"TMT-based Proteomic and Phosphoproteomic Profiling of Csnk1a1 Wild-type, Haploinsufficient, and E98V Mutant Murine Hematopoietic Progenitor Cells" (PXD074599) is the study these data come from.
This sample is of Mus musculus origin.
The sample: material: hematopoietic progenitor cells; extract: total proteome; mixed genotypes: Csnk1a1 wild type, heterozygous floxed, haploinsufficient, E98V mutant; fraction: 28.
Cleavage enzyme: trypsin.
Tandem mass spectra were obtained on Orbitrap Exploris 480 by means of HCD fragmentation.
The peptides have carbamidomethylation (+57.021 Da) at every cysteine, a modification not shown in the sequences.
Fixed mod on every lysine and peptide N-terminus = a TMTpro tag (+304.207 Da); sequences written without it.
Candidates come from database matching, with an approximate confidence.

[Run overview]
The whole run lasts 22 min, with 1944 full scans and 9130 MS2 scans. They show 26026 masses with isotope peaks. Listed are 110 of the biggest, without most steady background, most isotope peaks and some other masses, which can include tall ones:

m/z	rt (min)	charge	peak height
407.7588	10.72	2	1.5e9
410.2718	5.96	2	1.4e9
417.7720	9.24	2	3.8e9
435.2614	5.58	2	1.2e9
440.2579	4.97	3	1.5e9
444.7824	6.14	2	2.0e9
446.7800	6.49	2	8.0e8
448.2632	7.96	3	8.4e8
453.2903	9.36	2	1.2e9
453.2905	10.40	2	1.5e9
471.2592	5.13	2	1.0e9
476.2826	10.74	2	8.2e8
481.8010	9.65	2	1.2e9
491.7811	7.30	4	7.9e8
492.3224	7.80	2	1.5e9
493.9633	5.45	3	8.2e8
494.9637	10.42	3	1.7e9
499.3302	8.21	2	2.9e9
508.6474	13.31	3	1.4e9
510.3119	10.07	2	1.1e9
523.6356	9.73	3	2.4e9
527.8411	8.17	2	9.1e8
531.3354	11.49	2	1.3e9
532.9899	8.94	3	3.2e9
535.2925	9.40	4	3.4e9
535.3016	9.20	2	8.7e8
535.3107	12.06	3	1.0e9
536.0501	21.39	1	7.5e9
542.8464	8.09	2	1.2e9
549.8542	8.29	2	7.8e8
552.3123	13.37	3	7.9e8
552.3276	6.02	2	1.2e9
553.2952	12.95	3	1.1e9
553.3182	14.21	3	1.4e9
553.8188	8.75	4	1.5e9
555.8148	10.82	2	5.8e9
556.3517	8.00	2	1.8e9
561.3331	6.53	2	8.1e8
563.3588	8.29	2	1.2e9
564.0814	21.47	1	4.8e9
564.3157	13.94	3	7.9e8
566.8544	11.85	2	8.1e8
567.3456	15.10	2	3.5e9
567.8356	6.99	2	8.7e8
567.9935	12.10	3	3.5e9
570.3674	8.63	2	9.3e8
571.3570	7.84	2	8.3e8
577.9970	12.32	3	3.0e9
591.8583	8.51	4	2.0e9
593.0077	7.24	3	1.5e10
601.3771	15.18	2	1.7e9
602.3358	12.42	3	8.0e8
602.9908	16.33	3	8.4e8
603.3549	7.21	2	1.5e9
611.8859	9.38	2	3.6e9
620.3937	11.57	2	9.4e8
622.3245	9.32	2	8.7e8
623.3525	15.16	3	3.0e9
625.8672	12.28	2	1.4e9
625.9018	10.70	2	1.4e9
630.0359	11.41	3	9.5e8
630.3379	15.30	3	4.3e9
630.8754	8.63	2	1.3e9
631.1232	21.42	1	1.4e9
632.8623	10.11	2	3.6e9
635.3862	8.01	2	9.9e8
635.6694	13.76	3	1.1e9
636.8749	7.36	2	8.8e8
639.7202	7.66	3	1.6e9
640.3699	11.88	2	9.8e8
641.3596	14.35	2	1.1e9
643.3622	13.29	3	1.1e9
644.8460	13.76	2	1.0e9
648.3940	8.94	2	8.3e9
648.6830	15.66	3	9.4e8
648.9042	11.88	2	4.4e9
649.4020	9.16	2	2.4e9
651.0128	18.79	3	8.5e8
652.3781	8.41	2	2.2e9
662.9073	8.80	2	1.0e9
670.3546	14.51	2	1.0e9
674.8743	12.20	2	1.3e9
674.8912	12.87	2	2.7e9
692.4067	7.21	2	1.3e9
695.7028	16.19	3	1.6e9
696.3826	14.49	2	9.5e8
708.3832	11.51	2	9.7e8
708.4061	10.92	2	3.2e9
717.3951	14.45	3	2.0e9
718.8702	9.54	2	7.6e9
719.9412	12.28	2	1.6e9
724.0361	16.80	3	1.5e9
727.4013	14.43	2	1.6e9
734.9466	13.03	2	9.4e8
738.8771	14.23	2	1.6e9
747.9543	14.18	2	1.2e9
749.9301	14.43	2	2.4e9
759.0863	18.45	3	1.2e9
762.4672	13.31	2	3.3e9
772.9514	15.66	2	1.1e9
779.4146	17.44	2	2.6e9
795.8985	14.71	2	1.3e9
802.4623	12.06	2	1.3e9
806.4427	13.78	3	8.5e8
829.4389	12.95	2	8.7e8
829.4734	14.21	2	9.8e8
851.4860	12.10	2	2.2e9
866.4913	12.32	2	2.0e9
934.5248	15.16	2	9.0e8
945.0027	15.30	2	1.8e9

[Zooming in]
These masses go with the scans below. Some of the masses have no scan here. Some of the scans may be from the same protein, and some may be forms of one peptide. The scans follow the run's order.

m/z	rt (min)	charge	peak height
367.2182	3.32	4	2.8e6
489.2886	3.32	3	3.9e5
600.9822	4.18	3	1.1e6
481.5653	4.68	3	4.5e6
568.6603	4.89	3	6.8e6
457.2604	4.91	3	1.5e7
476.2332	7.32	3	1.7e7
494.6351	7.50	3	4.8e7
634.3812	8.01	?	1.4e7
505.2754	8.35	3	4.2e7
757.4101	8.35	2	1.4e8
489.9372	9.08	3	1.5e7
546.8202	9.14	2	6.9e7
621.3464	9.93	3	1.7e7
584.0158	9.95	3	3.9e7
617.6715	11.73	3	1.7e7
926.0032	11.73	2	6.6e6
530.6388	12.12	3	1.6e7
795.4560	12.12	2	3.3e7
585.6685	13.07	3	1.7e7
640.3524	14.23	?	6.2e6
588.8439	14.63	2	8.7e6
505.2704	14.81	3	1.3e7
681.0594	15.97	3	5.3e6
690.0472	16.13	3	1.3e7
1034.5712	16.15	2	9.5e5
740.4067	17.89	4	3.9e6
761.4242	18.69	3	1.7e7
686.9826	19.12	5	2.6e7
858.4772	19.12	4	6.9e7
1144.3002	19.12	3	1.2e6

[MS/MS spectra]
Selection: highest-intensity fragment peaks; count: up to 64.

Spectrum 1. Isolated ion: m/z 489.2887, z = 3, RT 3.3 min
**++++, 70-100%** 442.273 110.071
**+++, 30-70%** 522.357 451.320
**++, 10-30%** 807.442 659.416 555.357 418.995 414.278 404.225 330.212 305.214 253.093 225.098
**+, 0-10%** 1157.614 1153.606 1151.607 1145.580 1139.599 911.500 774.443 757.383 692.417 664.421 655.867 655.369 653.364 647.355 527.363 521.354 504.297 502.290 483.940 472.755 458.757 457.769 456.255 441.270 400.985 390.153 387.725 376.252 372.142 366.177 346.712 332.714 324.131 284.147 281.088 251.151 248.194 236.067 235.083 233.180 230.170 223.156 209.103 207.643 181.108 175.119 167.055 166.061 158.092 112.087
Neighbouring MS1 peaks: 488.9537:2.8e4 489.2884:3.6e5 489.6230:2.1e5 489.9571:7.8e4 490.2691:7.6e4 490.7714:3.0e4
What each peak is: 451.320 -> y1 +K | 522.357 -> y2 +A | 659.416 -> y3 +H | 330.212 -> y3++ | 774.443 -> y4 +D | 387.725 -> y4++ | 911.500 -> y5 +H | 456.255 -> y5++ | 442.273 -> b1 +H | 555.357 -> b2 +I | 692.417 -> b3 +H | 346.712 -> b3++ | 807.442 -> b4 +D | 404.225 -> b4++ | 472.755 -> b5++ +H | 414.278 -> a1 | 527.363 -> a2 | 664.421 -> a3 | 181.108 -> int HA-CO | 209.103 -> int HA | 223.156 -> int IH-CO | 225.098 -> int HD-CO | 251.151 -> int IH | 253.093 -> int HD | 324.131 -> int DHA | 366.177 -> int IHD | 390.153 -> int HDH | 110.071 -> H immonium | 305.214 -> tag ion
Proposed peptides:
* HIHDHAK | very strong
Protein: Ubiquitin carboxyl-terminal hydrolase 22 (Usp22, Q5DU02)

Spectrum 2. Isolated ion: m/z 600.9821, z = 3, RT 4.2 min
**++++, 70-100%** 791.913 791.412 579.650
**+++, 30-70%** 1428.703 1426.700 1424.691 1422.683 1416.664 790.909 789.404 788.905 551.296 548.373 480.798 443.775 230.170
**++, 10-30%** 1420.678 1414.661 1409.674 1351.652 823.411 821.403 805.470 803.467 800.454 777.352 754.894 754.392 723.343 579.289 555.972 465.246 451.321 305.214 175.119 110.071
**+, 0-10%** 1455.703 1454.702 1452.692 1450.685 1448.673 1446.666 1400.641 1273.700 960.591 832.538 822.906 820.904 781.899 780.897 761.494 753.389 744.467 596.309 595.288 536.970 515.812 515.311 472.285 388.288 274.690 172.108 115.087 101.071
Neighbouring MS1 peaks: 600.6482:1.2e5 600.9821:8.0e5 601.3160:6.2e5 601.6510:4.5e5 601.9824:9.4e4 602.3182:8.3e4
What each peak is: 451.321 -> y1 +K | 548.373 -> y2 +P | 274.690 -> y2++ | 761.494 -> y4 +GR | 832.538 -> y5 +A | 960.591 -> y6 +Q | 480.798 -> y6++ | 465.246 -> b1 +C | 579.289 -> b2 +N | 744.467 -> y4-NH3 | 472.285 -> y6-NH3++ | 777.352 -> b4-CH4SO | 551.296 -> a2 | 579.650 -> precursor-CH4SO+++ | 101.071 -> Q immonium | 305.214 -> tag ion
Proposed peptides:
* CNM[Oxidation]DQAGRPK | very strong
Protein: DNA replication licensing factor MCM5 (Mcm5, P49718)

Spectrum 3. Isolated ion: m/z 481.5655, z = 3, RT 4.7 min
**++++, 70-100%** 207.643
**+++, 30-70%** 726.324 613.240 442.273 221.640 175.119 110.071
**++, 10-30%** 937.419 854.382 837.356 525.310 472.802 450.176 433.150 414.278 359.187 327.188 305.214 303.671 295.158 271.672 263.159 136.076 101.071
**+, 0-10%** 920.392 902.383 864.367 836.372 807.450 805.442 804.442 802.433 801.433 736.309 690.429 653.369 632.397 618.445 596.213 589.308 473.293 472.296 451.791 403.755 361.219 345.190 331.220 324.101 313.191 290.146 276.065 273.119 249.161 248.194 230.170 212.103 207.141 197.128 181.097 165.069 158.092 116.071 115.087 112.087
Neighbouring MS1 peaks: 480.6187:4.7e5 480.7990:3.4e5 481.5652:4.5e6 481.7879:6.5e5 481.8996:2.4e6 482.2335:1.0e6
What each peak is: 175.119 -> y1 +R | 290.146 -> y2 +D | 450.176 -> y3 +C | 613.240 -> y4 +Y | 726.324 -> y5 +L | 854.382 -> y6 +Q | 442.273 -> b1 +H | 221.640 -> b1++ | 589.308 -> b2 +M[Oxidation] | 295.158 -> b2++ | 359.187 -> b3++ +Q | 158.092 -> y1-NH3 | 273.119 -> y2-NH3 | 433.150 -> y3-NH3 | 596.213 -> y4-NH3 | 836.372 -> y6-H2O | 837.356 -> y6-NH3 | 937.419 -> y7-CH4SO | 525.310 -> b2-CH4SO | 653.369 -> b3-CH4SO | 414.278 -> a1 | 276.065 -> int CD | 324.101 -> int YC | 101.071 -> Q immonium | 110.071 -> H immonium | 112.087 -> R-NH3 immonium | 136.076 -> Y immonium | 305.214 -> tag ion
Proposed peptides:
* HM[Oxidation]QLYCDR | very strong
Protein: DNA replication licensing factor MCM5 (Mcm5, P49718)

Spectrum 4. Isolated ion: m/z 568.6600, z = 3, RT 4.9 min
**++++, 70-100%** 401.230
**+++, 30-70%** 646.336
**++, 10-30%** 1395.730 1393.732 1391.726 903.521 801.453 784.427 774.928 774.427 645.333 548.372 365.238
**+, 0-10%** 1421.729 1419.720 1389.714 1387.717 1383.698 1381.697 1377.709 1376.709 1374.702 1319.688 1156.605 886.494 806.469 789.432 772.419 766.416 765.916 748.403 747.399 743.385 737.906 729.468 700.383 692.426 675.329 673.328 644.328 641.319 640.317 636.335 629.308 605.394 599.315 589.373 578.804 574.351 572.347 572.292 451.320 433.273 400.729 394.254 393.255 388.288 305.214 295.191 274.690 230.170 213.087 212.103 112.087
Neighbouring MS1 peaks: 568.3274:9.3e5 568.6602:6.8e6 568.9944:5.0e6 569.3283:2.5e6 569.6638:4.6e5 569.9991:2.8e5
What each peak is: 451.320 -> y1 +K | 548.372 -> y2 +P | 274.690 -> y2++ | 605.394 -> y3 +G | 692.426 -> y4 +S | 806.469 -> y5 +N | 903.521 -> y6 +P | 433.273 -> b1 +Q | 589.373 -> b2 +R | 295.191 -> b2++ | 801.453 -> b4 +PD | 401.230 -> b4++ | 1156.605 -> b8 | 578.804 -> b8++ | 886.494 -> y6-NH3 | 572.347 -> b2-NH3 | 784.427 -> b4-NH3 | 212.103 -> int PN | 213.087 -> int PD | 112.087 -> R-NH3 immonium | 305.214 -> tag ion
Proposed peptides:
* QRPDPNSGPK | very strong
Protein: Solute carrier family 38 member 10 (Slc38a10, Q5I012)

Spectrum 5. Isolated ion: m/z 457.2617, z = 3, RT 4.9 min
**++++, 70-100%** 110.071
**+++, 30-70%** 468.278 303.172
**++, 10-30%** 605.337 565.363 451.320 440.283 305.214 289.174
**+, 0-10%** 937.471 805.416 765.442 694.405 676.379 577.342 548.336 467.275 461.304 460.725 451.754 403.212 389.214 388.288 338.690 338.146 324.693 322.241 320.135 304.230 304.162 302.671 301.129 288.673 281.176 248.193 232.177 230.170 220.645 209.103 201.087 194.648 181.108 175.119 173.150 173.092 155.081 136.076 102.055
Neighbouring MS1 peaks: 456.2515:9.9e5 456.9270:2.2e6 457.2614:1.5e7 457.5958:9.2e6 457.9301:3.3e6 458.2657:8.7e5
What each peak is: 451.320 -> y1 +K | 565.363 -> y3 +GG | 694.405 -> y4 +E | 765.442 -> y5 +A | 451.754 -> y6++ +H | 468.278 -> b1 +Y | 605.337 -> b2 +H | 303.172 -> b2++ | 676.379 -> b3 +A | 338.690 -> b3++ | 805.416 -> b4 +E | 403.212 -> b4++ | 548.336 -> y3-NH3 | 440.283 -> a1 | 577.342 -> a2 | 173.092 -> int AE-CO | 181.108 -> int HA-CO | 201.087 -> int AE | 209.103 -> int HA | 320.135 -> int HAE-H2O | 338.146 -> int HAE | 102.055 -> E immonium | 110.071 -> H immonium | 136.076 -> Y immonium | 305.214 -> tag ion
Proposed peptides:
* YHAEGGK | strong
Protein: Epidermal growth factor receptor (Egfr, Q01279)

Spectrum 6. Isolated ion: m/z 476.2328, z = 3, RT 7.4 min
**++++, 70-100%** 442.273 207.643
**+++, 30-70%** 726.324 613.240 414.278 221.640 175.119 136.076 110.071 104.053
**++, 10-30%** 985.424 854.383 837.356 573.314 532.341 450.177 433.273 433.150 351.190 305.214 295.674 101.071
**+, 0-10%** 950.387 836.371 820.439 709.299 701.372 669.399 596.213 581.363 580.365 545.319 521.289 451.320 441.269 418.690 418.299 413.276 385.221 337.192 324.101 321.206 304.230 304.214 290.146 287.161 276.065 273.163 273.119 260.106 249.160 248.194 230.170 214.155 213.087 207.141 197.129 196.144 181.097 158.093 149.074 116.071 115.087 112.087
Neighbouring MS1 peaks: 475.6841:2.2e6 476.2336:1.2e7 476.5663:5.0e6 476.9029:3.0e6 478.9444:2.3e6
Compared with scan 3, the neutral mass is about 16.00 Da lighter. Shared peaks include that scan's b1, b1++, y1, y2, y3, y4, y5 and y6. Moved by the same mass, divided by the ion's charge: that scan's b2 to 573.314, b2++ to 287.161, b3++ to 351.190.
What each peak is: 175.119 -> y1 +R | 290.146 -> y2 +D | 450.177 -> y3 +C | 613.240 -> y4 +Y | 726.324 -> y5 +L | 854.383 -> y6 +Q | 985.424 -> y7 +M | 442.273 -> b1 +H | 221.640 -> b1++ | 573.314 -> b2 +M | 287.161 -> b2++ | 701.372 -> b3 +Q | 351.190 -> b3++ | 158.093 -> y1-NH3 | 273.119 -> y2-NH3 | 433.150 -> y3-NH3 | 596.213 -> y4-NH3 | 709.299 -> y5-NH3 | 836.371 -> y6-H2O | 837.356 -> y6-NH3 | 418.690 -> y6-H2O++ | 414.278 -> a1 | 545.319 -> a2 | 260.106 -> int MQ | 276.065 -> int CD | 324.101 -> int YC | 101.071 -> Q immonium | 104.053 -> M immonium | 110.071 -> H immonium | 112.087 -> R-NH3 immonium | 136.076 -> Y immonium | 305.214 -> tag ion
Proposed peptides:
* HMQLYCDR | very strong
Protein: DNA replication licensing factor MCM5 (Mcm5, P49718)

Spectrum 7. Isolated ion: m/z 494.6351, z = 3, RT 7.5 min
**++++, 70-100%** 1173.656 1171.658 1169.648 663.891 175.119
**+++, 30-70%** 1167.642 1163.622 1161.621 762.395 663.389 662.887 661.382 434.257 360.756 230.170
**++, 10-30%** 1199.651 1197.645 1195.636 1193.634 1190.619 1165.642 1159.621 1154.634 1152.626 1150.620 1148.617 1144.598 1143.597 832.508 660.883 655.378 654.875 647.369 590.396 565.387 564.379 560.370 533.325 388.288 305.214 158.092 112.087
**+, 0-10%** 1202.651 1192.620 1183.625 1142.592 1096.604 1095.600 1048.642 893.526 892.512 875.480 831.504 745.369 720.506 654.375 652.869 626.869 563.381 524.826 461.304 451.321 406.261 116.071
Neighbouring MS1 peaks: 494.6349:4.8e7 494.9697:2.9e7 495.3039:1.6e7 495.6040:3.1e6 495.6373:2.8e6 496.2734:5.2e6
What each peak is: 175.119 -> y1 +R | 720.506 -> y3 +LK | 360.756 -> y3++ | 1048.642 -> y6 +VND | 524.826 -> y6++ | 434.257 -> b1 +E | 533.325 -> b2 +V | 647.369 -> b3 +N | 762.395 -> b4 +D | 875.480 -> b5 +L | 158.092 -> y1-NH3 | 590.396 -> y2-NH3 | 745.369 -> b4-NH3 | 406.261 -> a1 | 112.087 -> R-NH3 immonium | 305.214 -> tag ion
Proposed peptides:
* EVNDLKR | very strong
Protein: DNA topoisomerase 2-beta (Top2b, Q64511)

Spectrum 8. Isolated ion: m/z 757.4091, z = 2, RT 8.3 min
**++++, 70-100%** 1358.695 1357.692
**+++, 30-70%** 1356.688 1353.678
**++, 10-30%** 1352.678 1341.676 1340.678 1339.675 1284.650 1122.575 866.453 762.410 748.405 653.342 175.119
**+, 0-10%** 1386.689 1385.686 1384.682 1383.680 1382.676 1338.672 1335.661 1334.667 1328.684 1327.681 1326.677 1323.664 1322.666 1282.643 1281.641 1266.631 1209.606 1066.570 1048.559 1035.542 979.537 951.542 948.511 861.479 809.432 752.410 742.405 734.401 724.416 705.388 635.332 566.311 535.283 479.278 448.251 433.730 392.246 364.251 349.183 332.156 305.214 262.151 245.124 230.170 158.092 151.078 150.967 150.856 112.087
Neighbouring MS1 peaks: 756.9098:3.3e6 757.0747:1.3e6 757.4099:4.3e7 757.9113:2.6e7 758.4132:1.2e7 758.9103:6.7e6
What each peak is: 175.119 -> y1 +R | 262.151 -> y2 +S | 349.183 -> y3 +S | 448.251 -> y4 +V | 535.283 -> y5 +S | 705.388 -> y7 +GL | 762.410 -> y8 +G | 861.479 -> y9 +V | 948.511 -> y10 +S | 1035.542 -> y11 +S | 1122.575 -> y12 +S | 392.246 -> b1 +S | 479.278 -> b2 +S | 566.311 -> b3 +S | 653.342 -> b4 +S | 752.410 -> b5 +V | 809.432 -> b6 +G | 866.453 -> b7 +G | 979.537 -> b8 +L | 1066.570 -> b9 +S | 158.092 -> y1-NH3 | 245.124 -> y2-NH3 | 332.156 -> y3-NH3 | 635.332 -> b4-H2O | 734.401 -> b5-H2O | 1048.559 -> b9-H2O | 364.251 -> a1 | 724.416 -> a5 | 951.542 -> a8 | 748.405 -> precursor-H2O++ | 112.087 -> R-NH3 immonium | 305.214 -> tag ion
Proposed peptides:
* SSSSVGGLSVSSR | very strong
Protein: Dedicator of cytokinesis protein 2 (Dock2, Q8C3J5)

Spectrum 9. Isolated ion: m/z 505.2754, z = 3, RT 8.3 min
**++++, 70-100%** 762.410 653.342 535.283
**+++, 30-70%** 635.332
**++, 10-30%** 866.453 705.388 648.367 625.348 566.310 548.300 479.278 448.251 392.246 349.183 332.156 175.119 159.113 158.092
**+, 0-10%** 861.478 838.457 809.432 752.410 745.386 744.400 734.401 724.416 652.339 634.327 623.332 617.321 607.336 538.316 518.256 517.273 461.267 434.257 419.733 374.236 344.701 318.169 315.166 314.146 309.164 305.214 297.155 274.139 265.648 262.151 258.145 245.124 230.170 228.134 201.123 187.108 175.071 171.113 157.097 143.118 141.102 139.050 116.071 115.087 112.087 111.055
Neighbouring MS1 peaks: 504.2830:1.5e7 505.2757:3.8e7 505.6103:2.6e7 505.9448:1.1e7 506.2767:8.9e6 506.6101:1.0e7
Same neutral mass as scan 8, at another charge and at about the same time. Shared peaks include that scan's y1, y2, y3, y4, y5, y7, y8 and y9.
What each peak is: 175.119 -> y1 +R | 262.151 -> y2 +S | 349.183 -> y3 +S | 448.251 -> y4 +V | 535.283 -> y5 +S | 648.367 -> y6 +L | 705.388 -> y7 +G | 762.410 -> y8 +G | 861.478 -> y9 +V | 392.246 -> b1 +S | 479.278 -> b2 +S | 566.310 -> b3 +S | 653.342 -> b4 +S | 752.410 -> b5 +V | 809.432 -> b6 +G | 866.453 -> b7 +G | 158.092 -> y1-NH3 | 245.124 -> y2-NH3 | 332.156 -> y3-NH3 | 517.273 -> y5-H2O | 518.256 -> y5-NH3 | 744.400 -> y8-H2O | 745.386 -> y8-NH3 | 461.267 -> b2-H2O | 548.300 -> b3-H2O | 635.332 -> b4-H2O | 734.401 -> b5-H2O | 538.316 -> a3 | 625.348 -> a4 | 724.416 -> a5 | 838.457 -> a7 | 143.118 -> int GL-CO | 157.097 -> int VG | 159.113 -> int SV-CO | 171.113 -> int GL | 175.071 -> int SS | 187.108 -> int SV | 201.123 -> int LS | 228.134 -> int GGL | 258.145 -> int GLS | 274.139 -> int SSV | 315.166 -> int GGLS | 112.087 -> R-NH3 immonium | 305.214 -> tag ion
Proposed peptides:
* SSSSVGGLSVSSR | very strong
Protein: Dedicator of cytokinesis protein 2 (Dock2, Q8C3J5)

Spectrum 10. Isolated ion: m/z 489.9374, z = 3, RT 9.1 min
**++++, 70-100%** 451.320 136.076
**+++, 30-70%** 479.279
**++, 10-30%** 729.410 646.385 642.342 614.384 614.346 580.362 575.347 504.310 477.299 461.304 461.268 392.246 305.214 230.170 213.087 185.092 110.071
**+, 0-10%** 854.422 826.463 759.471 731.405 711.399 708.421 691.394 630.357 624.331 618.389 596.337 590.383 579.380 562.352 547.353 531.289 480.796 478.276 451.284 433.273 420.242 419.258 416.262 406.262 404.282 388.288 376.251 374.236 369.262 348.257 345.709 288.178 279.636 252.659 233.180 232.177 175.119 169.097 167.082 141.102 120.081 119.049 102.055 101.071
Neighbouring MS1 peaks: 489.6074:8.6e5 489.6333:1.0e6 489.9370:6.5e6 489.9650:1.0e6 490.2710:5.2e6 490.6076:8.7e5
What each peak is: 451.320 -> y1 +K | 614.384 -> y2 +Y | 729.410 -> y3 +D | 826.463 -> y4 +P | 392.246 -> b1 +S | 479.279 -> b2 +S | 642.342 -> b3 +Y | 854.422 -> b5 +PD | 711.399 -> y3-H2O | 461.268 -> b2-H2O | 624.331 -> b3-H2O | 451.284 -> a2 | 614.346 -> a3 | 185.092 -> int PD-CO | 213.087 -> int PD | 136.076 -> Y immonium | 305.214 -> tag ion
Proposed peptides:
* SSYPDYK | very strong
Protein: Cytoplasmic 60S subunit biogenesis factor ZNF622 (Znf622, Q91VY9)

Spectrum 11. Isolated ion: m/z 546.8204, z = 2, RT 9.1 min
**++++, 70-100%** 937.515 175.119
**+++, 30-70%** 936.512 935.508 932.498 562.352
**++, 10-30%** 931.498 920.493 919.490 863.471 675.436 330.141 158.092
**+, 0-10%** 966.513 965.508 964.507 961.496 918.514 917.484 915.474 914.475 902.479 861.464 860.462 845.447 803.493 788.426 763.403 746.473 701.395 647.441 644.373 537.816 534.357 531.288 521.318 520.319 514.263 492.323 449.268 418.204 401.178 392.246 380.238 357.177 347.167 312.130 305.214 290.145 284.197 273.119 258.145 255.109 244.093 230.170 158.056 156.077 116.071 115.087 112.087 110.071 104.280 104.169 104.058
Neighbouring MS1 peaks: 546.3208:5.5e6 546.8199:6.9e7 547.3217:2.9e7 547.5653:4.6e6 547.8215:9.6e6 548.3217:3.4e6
What each peak is: 175.119 -> y1 +R | 290.145 -> y2 +D | 347.167 -> y3 +G | 418.204 -> y4 +A | 531.288 -> y5 +L | 644.373 -> y6 +L | 701.395 -> y7 +G | 392.246 -> b1 +S | 449.268 -> b2 +G | 562.352 -> b3 +L | 675.436 -> b4 +L | 746.473 -> b5 +A | 803.493 -> b6 +G | 918.514 -> b7 +D | 158.092 -> y1-NH3 | 273.119 -> y2-NH3 | 330.141 -> y3-NH3 | 401.178 -> y4-NH3 | 514.263 -> y5-NH3 | 534.357 -> a3 | 647.441 -> a4 | 537.816 -> precursor-H2O++ | 244.093 -> int AGD | 284.197 -> int GLL | 357.177 -> int LAGD | 112.087 -> R-NH3 immonium | 305.214 -> tag ion
Proposed peptides:
* SGLLAGDR | very strong
Protein: Na(+)/H(+) exchange regulatory cofactor NHE-RF1 (Nherf1, P70441)

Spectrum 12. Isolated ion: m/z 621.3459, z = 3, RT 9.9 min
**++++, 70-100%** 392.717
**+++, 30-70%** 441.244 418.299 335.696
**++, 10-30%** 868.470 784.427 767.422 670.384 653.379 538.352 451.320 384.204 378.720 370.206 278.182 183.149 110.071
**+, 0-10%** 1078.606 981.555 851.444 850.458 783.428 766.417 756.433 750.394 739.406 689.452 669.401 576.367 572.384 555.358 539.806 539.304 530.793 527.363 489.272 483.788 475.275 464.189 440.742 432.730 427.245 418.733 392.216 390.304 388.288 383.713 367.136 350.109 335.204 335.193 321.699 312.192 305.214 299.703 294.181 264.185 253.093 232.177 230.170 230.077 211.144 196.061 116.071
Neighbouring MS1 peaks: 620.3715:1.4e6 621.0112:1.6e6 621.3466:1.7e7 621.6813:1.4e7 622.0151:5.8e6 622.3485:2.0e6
What each peak is: 451.320 -> y1 +K | 538.352 -> y2 +S | 653.379 -> y3 +D | 767.422 -> y4 +N | 868.470 -> y5 +T | 981.555 -> y6 +L | 1078.606 -> y7 +P | 539.806 -> y7++ | 418.299 -> b1 +L | 555.358 -> b2 +H | 278.182 -> b2++ | 670.384 -> b3 +D | 335.696 -> b3++ | 784.427 -> b4 +N | 392.717 -> b4++ | 441.244 -> b5++ +P | 750.394 -> y4-NH3 | 850.458 -> y5-H2O | 851.444 -> y5-NH3 | 766.417 -> b4-H2O | 383.713 -> b4-H2O++ | 384.204 -> b4-NH3++ | 432.730 -> b5-NH3++ | 489.272 -> b6-NH3++ | 539.304 -> b7-H2O++ | 390.304 -> a1 | 527.363 -> a2 | 756.433 -> a4 | 183.149 -> int PL-CO | 211.144 -> int PL | 230.077 -> int DN | 253.093 -> int HD | 294.181 -> int PLT-H2O | 312.192 -> int PLT | 367.136 -> int HDN | 464.189 -> int HDNP | 110.071 -> H immonium | 305.214 -> tag ion
Proposed peptides:
* LHDNPLTNDSK | very strong
Protein: N-alpha-acetyltransferase 16, NatA auxiliary subunit (Naa16, Q9DBB4)

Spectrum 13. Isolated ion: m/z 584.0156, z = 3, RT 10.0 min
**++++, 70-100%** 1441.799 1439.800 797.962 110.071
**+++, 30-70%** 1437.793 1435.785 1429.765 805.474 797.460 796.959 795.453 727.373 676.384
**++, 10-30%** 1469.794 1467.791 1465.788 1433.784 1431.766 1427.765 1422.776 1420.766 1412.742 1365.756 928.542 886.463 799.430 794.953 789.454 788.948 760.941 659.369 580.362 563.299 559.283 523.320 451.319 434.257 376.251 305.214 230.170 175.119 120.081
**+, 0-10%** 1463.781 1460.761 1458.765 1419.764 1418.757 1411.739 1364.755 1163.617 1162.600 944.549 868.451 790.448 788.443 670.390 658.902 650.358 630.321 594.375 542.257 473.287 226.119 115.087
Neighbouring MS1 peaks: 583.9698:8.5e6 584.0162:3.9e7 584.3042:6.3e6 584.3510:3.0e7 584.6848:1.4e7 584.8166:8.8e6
What each peak is: 451.319 -> y1 +K | 580.362 -> y2 +E | 805.474 -> y4 +PQ | 594.375 -> y7++ +LLR | 658.902 -> y8++ +E | 434.257 -> b1 +E | 563.299 -> b2 +E | 676.384 -> b3 +L | 473.287 -> b5++ +LR | 650.358 -> b8++ +PQE | 788.443 -> y4-NH3 | 944.549 -> y5-NH3 | 928.542 -> b5-NH3 | 305.214 -> tag ion
Proposed peptides:
* EELLRPQEK | very strong
Protein: Na(+)/H(+) exchange regulatory cofactor NHE-RF1 (Nherf1, P70441)

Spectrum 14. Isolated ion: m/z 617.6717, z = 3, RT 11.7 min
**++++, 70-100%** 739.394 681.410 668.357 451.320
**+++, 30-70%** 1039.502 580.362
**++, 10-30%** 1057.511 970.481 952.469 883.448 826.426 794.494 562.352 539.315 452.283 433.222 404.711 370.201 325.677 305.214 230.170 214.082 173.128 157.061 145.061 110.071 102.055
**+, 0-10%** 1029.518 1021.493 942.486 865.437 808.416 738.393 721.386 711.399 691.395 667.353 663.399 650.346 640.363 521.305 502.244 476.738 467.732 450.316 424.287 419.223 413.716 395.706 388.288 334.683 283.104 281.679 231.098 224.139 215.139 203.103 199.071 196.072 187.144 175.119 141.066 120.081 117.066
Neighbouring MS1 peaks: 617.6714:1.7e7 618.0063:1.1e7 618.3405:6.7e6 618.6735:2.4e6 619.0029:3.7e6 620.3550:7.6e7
What each peak is: 451.320 -> y1 +K | 580.362 -> y2 +E | 681.410 -> y3 +T | 794.494 -> y4 +L | 452.283 -> b1 +F | 539.315 -> b2 +S | 668.357 -> b3 +E | 739.394 -> b4 +A | 826.426 -> b5 +S | 883.448 -> b6 +G | 970.481 -> b7 +S | 1057.511 -> b8 +S | 562.352 -> y2-H2O | 281.679 -> y2-H2O++ | 663.399 -> y3-H2O | 521.305 -> b2-H2O | 650.346 -> b3-H2O | 721.386 -> b4-H2O | 808.416 -> b5-H2O | 865.437 -> b6-H2O | 952.469 -> b7-H2O | 1039.502 -> b8-H2O | 424.287 -> a1 | 640.363 -> a3 | 711.399 -> a4 | 942.486 -> a7 | 1029.518 -> a8 | 117.066 -> int SG-CO | 145.061 -> int SG | 187.144 -> int LT-CO | 203.103 -> int TE-CO | 215.139 -> int LT | 231.098 -> int TE | 102.055 -> E immonium | 120.081 -> F immonium | 305.214 -> tag ion
Proposed peptides:
* FSEASGSSLTEK | very strong
Protein: Germinal-center associated nuclear protein (Mcm3ap, Q9WUU9)

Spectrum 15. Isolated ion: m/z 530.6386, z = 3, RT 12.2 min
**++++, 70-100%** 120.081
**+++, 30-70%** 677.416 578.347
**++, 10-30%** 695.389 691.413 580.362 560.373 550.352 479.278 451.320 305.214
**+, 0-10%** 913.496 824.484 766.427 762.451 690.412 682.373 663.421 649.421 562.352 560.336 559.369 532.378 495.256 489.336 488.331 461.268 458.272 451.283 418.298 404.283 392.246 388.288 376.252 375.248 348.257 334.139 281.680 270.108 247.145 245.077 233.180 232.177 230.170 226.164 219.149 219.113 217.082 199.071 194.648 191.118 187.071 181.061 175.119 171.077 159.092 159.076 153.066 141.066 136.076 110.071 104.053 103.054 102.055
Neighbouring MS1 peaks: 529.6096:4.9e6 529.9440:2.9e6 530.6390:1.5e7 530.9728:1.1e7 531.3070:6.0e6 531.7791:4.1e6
What each peak is: 451.320 -> y1 +K | 226.164 -> y1++ | 580.362 -> y2 +E | 695.389 -> y3 +D | 766.427 -> y4 +A | 913.496 -> y5 +F | 392.246 -> b1 +S | 479.278 -> b2 +S | 578.347 -> b3 +V | 677.416 -> b4 +V | 824.484 -> b5 +F | 562.352 -> y2-H2O | 281.680 -> y2-H2O++ | 461.268 -> b2-H2O | 560.336 -> b3-H2O | 451.283 -> a2 | 550.352 -> a3 | 649.421 -> a4 | 159.076 -> int AD-CO | 187.071 -> int AD | 191.118 -> int FA-CO | 217.082 -> int DE-CO | 219.113 -> int FA | 219.149 -> int VF-CO | 245.077 -> int DE | 247.145 -> int VF | 334.139 -> int FAD | 102.055 -> E immonium | 120.081 -> F immonium | 305.214 -> tag ion
Proposed peptides:
* SSVVFADEK | very strong
Protein: Dedicator of cytokinesis protein 2 (Dock2, Q8C3J5)

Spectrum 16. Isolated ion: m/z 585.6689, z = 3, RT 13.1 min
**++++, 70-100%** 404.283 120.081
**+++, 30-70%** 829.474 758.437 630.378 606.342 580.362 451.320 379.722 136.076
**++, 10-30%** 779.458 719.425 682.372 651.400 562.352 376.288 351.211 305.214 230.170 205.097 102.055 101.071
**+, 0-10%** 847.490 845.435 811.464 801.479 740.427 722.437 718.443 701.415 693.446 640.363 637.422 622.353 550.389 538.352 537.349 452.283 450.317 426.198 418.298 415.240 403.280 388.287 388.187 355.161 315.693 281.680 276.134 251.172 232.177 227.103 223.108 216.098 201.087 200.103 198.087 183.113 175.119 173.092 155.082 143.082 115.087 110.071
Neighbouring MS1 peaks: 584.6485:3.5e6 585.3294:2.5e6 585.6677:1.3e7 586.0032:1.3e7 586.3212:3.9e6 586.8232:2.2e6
What each peak is: 451.320 -> y1 +K | 580.362 -> y2 +E | 651.400 -> y3 +A | 722.437 -> y4 +A | 779.458 -> y5 +G | 404.283 -> b1 +V | 630.378 -> b3 +PE | 701.415 -> b4 +A | 758.437 -> b5 +G | 829.474 -> b6 +A | 562.352 -> y2-H2O | 281.680 -> y2-H2O++ | 740.427 -> b5-H2O | 811.464 -> b6-H2O | 376.288 -> a1 | 801.479 -> a6 | 115.087 -> int AA-CO | 143.082 -> int AA | 173.092 -> int EA-CO | 200.103 -> int AGA | 201.087 -> int EA | 205.097 -> int FG | 227.103 -> int PE | 276.134 -> int GAF | 355.161 -> int PEAG | 426.198 -> int PEAGA | 102.055 -> E immonium | 120.081 -> F immonium | 305.214 -> tag ion
Proposed peptides:
* VPEAGAFGAAEK | very strong
Protein: TNFAIP3-interacting protein 1 (Tnip1, Q9WUU8)

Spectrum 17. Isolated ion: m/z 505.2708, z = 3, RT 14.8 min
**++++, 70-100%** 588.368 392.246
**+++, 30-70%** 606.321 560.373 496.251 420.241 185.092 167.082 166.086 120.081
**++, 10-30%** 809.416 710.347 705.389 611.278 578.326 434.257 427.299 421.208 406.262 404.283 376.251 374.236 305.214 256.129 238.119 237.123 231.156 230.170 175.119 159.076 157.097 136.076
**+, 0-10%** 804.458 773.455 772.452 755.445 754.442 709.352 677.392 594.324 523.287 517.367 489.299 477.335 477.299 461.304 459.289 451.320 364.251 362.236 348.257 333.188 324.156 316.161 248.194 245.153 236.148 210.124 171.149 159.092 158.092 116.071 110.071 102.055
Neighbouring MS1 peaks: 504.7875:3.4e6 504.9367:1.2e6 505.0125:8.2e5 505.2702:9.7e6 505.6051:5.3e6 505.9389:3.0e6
What each peak is: 175.119 -> y1 +R | 333.188 -> y3 +GT | 496.251 -> y4 +Y | 611.278 -> y5 +D | 710.347 -> y6 +V | 809.416 -> y7 +V | 420.241 -> b1 +D | 606.321 -> b2 +W | 705.389 -> b3 +V | 804.458 -> b4 +V | 158.092 -> y1-NH3 | 316.161 -> y3-NH3 | 392.246 -> a1 | 578.326 -> a2 | 677.392 -> a3 | 136.076 -> Y immonium | 159.092 -> W immonium | 305.214 -> tag ion
Proposed peptides:
* DWVVVDYGTR | very strong
Protein: Alpha-mannosidase 2 (Man2a1, P27046)

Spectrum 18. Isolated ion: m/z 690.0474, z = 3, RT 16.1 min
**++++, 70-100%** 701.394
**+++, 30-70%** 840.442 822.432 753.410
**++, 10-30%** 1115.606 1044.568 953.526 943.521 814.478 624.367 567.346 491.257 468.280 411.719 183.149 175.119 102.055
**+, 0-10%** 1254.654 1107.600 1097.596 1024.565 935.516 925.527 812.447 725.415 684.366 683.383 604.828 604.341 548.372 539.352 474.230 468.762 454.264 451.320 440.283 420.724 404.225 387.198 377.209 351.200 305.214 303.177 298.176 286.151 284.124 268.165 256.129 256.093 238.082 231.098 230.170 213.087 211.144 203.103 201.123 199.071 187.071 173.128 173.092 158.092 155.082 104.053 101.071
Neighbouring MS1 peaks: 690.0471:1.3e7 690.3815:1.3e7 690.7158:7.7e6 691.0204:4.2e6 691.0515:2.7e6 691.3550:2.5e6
What each peak is: 175.119 -> y1 +R | 303.177 -> y2 +Q | 404.225 -> y3 +T | 491.257 -> y4 +S | 604.341 -> y5 +I | 701.394 -> y6 +P | 351.200 -> y6++ | 814.478 -> y7 +L | 943.521 -> y8 +E | 1044.568 -> y9 +T | 1115.606 -> y10 +A | 468.280 -> b1 +Y | 567.346 -> b2 +V | 624.367 -> b3 +G | 753.410 -> b4 +E | 840.442 -> b5 +S | 953.526 -> b6 +L | 1024.565 -> b7 +A | 1254.654 -> b9 +TE | 158.092 -> y1-NH3 | 286.151 -> y2-NH3 | 387.198 -> y3-NH3 | 474.230 -> y4-NH3 | 683.383 -> y6-H2O | 1097.596 -> y10-H2O | 822.432 -> b5-H2O | 935.516 -> b6-H2O | 1107.600 -> b8-H2O | 440.283 -> a1 | 539.352 -> a2 | 725.415 -> a4 | 812.447 -> a5 | 925.527 -> a6 | 684.366 -> precursor-NH3+++ | 155.082 -> int AT-H2O | 173.092 -> int AT | 173.128 -> int SL-CO | 183.149 -> int LP-CO | 187.071 -> int GE | 201.123 -> int SL | 203.103 -> int TE-CO | 211.144 -> int LP | 213.087 -> int TE-H2O | 231.098 -> int TE | 298.176 -> int PIS | 101.071 -> Q immonium | 102.055 -> E immonium | 305.214 -> tag ion
Proposed peptides:
* YVGESLATELPISTQR | very strong
Protein: Germinal-center associated nuclear protein (Mcm3ap, Q9WUU9)

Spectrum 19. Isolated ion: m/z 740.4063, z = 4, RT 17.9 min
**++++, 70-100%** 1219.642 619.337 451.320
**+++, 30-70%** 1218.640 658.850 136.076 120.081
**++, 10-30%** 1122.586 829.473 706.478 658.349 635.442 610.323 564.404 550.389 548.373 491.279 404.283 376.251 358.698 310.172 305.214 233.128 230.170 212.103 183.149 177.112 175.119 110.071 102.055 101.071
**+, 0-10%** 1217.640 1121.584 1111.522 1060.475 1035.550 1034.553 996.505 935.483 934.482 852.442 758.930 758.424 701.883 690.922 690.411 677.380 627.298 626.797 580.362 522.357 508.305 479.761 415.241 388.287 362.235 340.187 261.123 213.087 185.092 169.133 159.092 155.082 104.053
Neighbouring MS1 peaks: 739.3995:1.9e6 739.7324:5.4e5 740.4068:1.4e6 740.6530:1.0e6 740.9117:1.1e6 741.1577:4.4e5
What each peak is: no assignments
Proposed peptides: unidentified

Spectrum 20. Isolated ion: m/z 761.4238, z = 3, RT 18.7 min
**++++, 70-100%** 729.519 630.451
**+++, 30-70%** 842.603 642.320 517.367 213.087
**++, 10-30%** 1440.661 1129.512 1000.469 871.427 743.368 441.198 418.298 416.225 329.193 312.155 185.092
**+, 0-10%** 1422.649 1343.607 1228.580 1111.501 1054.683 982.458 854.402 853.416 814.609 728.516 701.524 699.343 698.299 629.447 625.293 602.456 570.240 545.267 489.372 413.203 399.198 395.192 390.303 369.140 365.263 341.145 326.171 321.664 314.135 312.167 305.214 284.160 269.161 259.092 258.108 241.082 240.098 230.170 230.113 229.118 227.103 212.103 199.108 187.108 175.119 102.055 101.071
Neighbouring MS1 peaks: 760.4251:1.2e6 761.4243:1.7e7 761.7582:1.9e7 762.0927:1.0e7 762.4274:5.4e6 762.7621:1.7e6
What each peak is: 175.119 -> y1 +R | 329.193 -> y3 +PG | 416.225 -> y4 +S | 545.267 -> y5 +E | 642.320 -> y6 +P | 321.664 -> y6++ | 743.368 -> y7 +T | 871.427 -> y8 +Q | 1000.469 -> y9 +E | 1129.512 -> y10 +E | 1228.580 -> y11 +V | 1343.607 -> y12 +D | 1440.661 -> y13 +P | 418.298 -> b1 +L | 517.367 -> b2 +V | 630.451 -> b3 +L | 729.519 -> b4 +V | 842.603 -> b5 +L | 1054.683 -> b7 +PD | 312.167 -> y3-NH3 | 399.198 -> y4-NH3 | 625.293 -> y6-NH3 | 853.416 -> y8-H2O | 854.402 -> y8-NH3 | 982.458 -> y9-H2O | 1111.501 -> y10-H2O | 1422.649 -> y13-H2O | 390.303 -> a1 | 489.372 -> a2 | 602.456 -> a3 | 701.524 -> a4 | 814.609 -> a5 | 185.092 -> int SP | 199.108 -> int TP | 212.103 -> int QT-H2O | 213.087 -> int PD | 227.103 -> int PE | 229.118 -> int VE | 230.113 -> int QT | 240.098 -> int EQ-H2O | 241.082 -> int EE-H2O | 258.108 -> int EQ | 259.092 -> int EE | 312.155 -> int PDV | 314.135 -> int PES | 326.171 -> int LPD | 441.198 -> int PDVE | 570.240 -> int PDVEE | 698.299 -> int PDVEEQ | 101.071 -> Q immonium | 102.055 -> E immonium | 305.214 -> tag ion
Proposed peptides:
* LVLVLPDVEEQTPESPGR | very strong
Protein: Germinal-center associated nuclear protein (Mcm3ap, Q9WUU9)

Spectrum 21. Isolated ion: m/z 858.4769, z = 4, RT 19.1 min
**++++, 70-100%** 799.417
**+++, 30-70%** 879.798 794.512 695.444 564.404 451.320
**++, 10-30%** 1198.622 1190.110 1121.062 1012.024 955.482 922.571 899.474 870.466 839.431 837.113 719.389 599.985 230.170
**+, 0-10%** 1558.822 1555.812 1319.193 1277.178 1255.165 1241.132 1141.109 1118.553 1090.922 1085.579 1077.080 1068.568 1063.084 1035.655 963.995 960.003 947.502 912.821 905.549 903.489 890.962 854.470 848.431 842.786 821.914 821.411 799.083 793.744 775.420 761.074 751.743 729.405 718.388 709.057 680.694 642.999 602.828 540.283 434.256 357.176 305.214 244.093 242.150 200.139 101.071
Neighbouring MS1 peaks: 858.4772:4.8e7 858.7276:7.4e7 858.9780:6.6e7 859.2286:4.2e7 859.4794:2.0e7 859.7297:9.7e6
What each peak is: 451.320 -> y1 +K | 564.404 -> y2 +L | 695.444 -> y3 +M | 794.512 -> y4 +V | 922.571 -> y5 +Q | 1035.655 -> y6 +I | 434.256 -> b1 +E | 719.389 -> b4 +VAD | 848.431 -> b5 +E | 947.502 -> b6 +V | 602.828 -> b8++ +TR | 729.405 -> b10++ +PR | 899.474 -> b14++ | 599.985 -> b14+++ | 963.995 -> b15++ +E | 642.999 -> b15+++ | 680.694 -> b16+++ +L | 1077.080 -> b17++ +L | 718.388 -> b17+++ | 1141.109 -> b18++ +Q | 761.074 -> b18+++ | 1198.622 -> b19++ +D | 799.417 -> b19+++ | 1255.165 -> b20++ +I | 837.113 -> b20+++ | 1319.193 -> b21++ +Q | 879.798 -> b21+++ | 912.821 -> b22+++ +V | 905.549 -> y5-NH3 | 890.962 -> b14-NH3++ | 955.482 -> b15-NH3++ | 1012.024 -> b16-NH3++ | 1068.568 -> b17-NH3++ | 1190.110 -> b19-NH3++ | 242.150 -> int LQ | 244.093 -> int QD | 357.176 -> int LQD | 101.071 -> Q immonium | 305.214 -> tag ion
Proposed peptides:
* EVADEVTRPRPAGDELLQDIQVMLK | very strong
Protein: DNA replication licensing factor MCM5 (Mcm5, P49718)

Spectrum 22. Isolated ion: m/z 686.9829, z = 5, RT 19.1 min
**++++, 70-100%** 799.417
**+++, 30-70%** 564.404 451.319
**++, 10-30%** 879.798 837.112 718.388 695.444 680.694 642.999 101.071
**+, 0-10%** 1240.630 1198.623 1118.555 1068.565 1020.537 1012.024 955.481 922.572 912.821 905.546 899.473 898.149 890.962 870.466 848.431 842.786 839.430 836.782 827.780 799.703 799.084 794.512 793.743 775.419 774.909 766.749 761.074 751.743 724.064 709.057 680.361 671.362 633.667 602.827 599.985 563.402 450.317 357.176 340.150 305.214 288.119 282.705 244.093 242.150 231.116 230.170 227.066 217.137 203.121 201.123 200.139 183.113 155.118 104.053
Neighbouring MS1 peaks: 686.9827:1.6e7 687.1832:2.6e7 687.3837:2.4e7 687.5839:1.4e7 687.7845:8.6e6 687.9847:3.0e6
Same neutral mass as scan 21, at another charge and at about the same time. Shared peaks include that scan's b20+++, b21+++, b22+++, y1, y2, y3, y4 and y5.
What each peak is: 451.319 -> y1 +K | 564.404 -> y2 +L | 282.705 -> y2++ | 695.444 -> y3 +M | 794.512 -> y4 +V | 922.572 -> y5 +Q | 848.431 -> b5 | 602.827 -> b8++ +VTR | 899.473 -> b14++ | 599.985 -> b14+++ | 642.999 -> b15+++ +E | 1020.537 -> b16++ +L | 680.694 -> b16+++ | 718.388 -> b17+++ +L | 761.074 -> b18+++ +Q | 1198.623 -> b19++ +D | 799.417 -> b19+++ | 837.112 -> b20+++ +I | 879.798 -> b21+++ +Q | 912.821 -> b22+++ +V | 905.546 -> y5-NH3 | 890.962 -> b14-NH3++ | 955.481 -> b15-NH3++ | 1012.024 -> b16-NH3++ | 1068.565 -> b17-NH3++ | 183.113 -> int VT-H2O | 201.123 -> int VT | 203.121 -> int VM-CO | 231.116 -> int VM | 242.150 -> int LQ | 244.093 -> int QD | 357.176 -> int LQD | 101.071 -> Q immonium | 104.053 -> M immonium | 305.214 -> tag ion
Proposed peptides:
* EVADEVTRPRPAGDELLQDIQVMLK | very strong
Protein: DNA replication licensing factor MCM5 (Mcm5, P49718)

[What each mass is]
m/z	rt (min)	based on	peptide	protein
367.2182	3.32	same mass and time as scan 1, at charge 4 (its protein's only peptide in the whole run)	HIHDHAK	Usp22 (rests on one peptide)
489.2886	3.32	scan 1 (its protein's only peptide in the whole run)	HIHDHAK	Usp22 (rests on one peptide)
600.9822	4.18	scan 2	CNM[Oxidation]DQAGRPK	Mcm5
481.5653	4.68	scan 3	HM[Oxidation]QLYCDR	Mcm5
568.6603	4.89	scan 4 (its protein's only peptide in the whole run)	QRPDPNSGPK	Slc38a10 (rests on one peptide)
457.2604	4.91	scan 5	YHAEGGK	Egfr
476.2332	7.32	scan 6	HMQLYCDR	Mcm5
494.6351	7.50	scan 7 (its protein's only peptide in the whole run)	EVNDLKR	Top2b (rests on one peptide)
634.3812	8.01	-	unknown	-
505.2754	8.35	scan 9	SSSSVGGLSVSSR	Dock2
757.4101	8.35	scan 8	SSSSVGGLSVSSR	Dock2
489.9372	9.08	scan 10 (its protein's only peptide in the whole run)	SSYPDYK	Znf622 (rests on one peptide)
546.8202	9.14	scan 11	SGLLAGDR	Nherf1
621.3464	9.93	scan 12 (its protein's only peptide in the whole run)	LHDNPLTNDSK	Naa16 (rests on one peptide)
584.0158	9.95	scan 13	EELLRPQEK	Nherf1
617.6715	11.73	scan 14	FSEASGSSLTEK	Mcm3ap
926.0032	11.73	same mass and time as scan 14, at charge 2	FSEASGSSLTEK	Mcm3ap
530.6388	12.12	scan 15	SSVVFADEK	Dock2
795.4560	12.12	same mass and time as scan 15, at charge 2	SSVVFADEK	Dock2
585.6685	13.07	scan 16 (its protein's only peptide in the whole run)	VPEAGAFGAAEK	Tnip1 (rests on one peptide)
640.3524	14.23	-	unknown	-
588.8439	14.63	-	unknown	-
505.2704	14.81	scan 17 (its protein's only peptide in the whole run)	DWVVVDYGTR	Man2a1 (rests on one peptide)
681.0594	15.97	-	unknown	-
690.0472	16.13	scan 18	YVGESLATELPISTQR	Mcm3ap
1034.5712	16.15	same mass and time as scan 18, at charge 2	YVGESLATELPISTQR	Mcm3ap
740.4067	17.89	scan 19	unknown	-
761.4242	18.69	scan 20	LVLVLPDVEEQTPESPGR	Mcm3ap
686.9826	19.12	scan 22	EVADEVTRPRPAGDELLQDIQVMLK	Mcm5
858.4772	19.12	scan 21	EVADEVTRPRPAGDELLQDIQVMLK	Mcm5
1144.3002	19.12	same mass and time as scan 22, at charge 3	EVADEVTRPRPAGDELLQDIQVMLK	Mcm5

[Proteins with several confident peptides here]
- Scans 2, 3, 6, 21 and 22: 3 peptides of DNA replication licensing factor MCM5 (Mcm5, P49718). These scans cover residues 105-129, 197-206 and 244-251 of its 734 residues.
- Scans 8, 9 and 15: 2 peptides of Dedicator of cytokinesis protein 2 (Dock2, Q8C3J5). These scans cover residues 585-597 and 1703-1711 of its 1828 residues.
- Scans 11 and 13: 2 peptides of Na(+)/H(+) exchange regulatory cofactor NHE-RF1 (Nherf1, P70441). These scans cover residues 51-58 and 108-116 of its 355 residues.
- Scans 14, 18 and 20: 3 peptides of Germinal-center associated nuclear protein (Mcm3ap, Q9WUU9). These scans cover residues 982-997, 1354-1371 and 1929-1940 of its 1971 residues.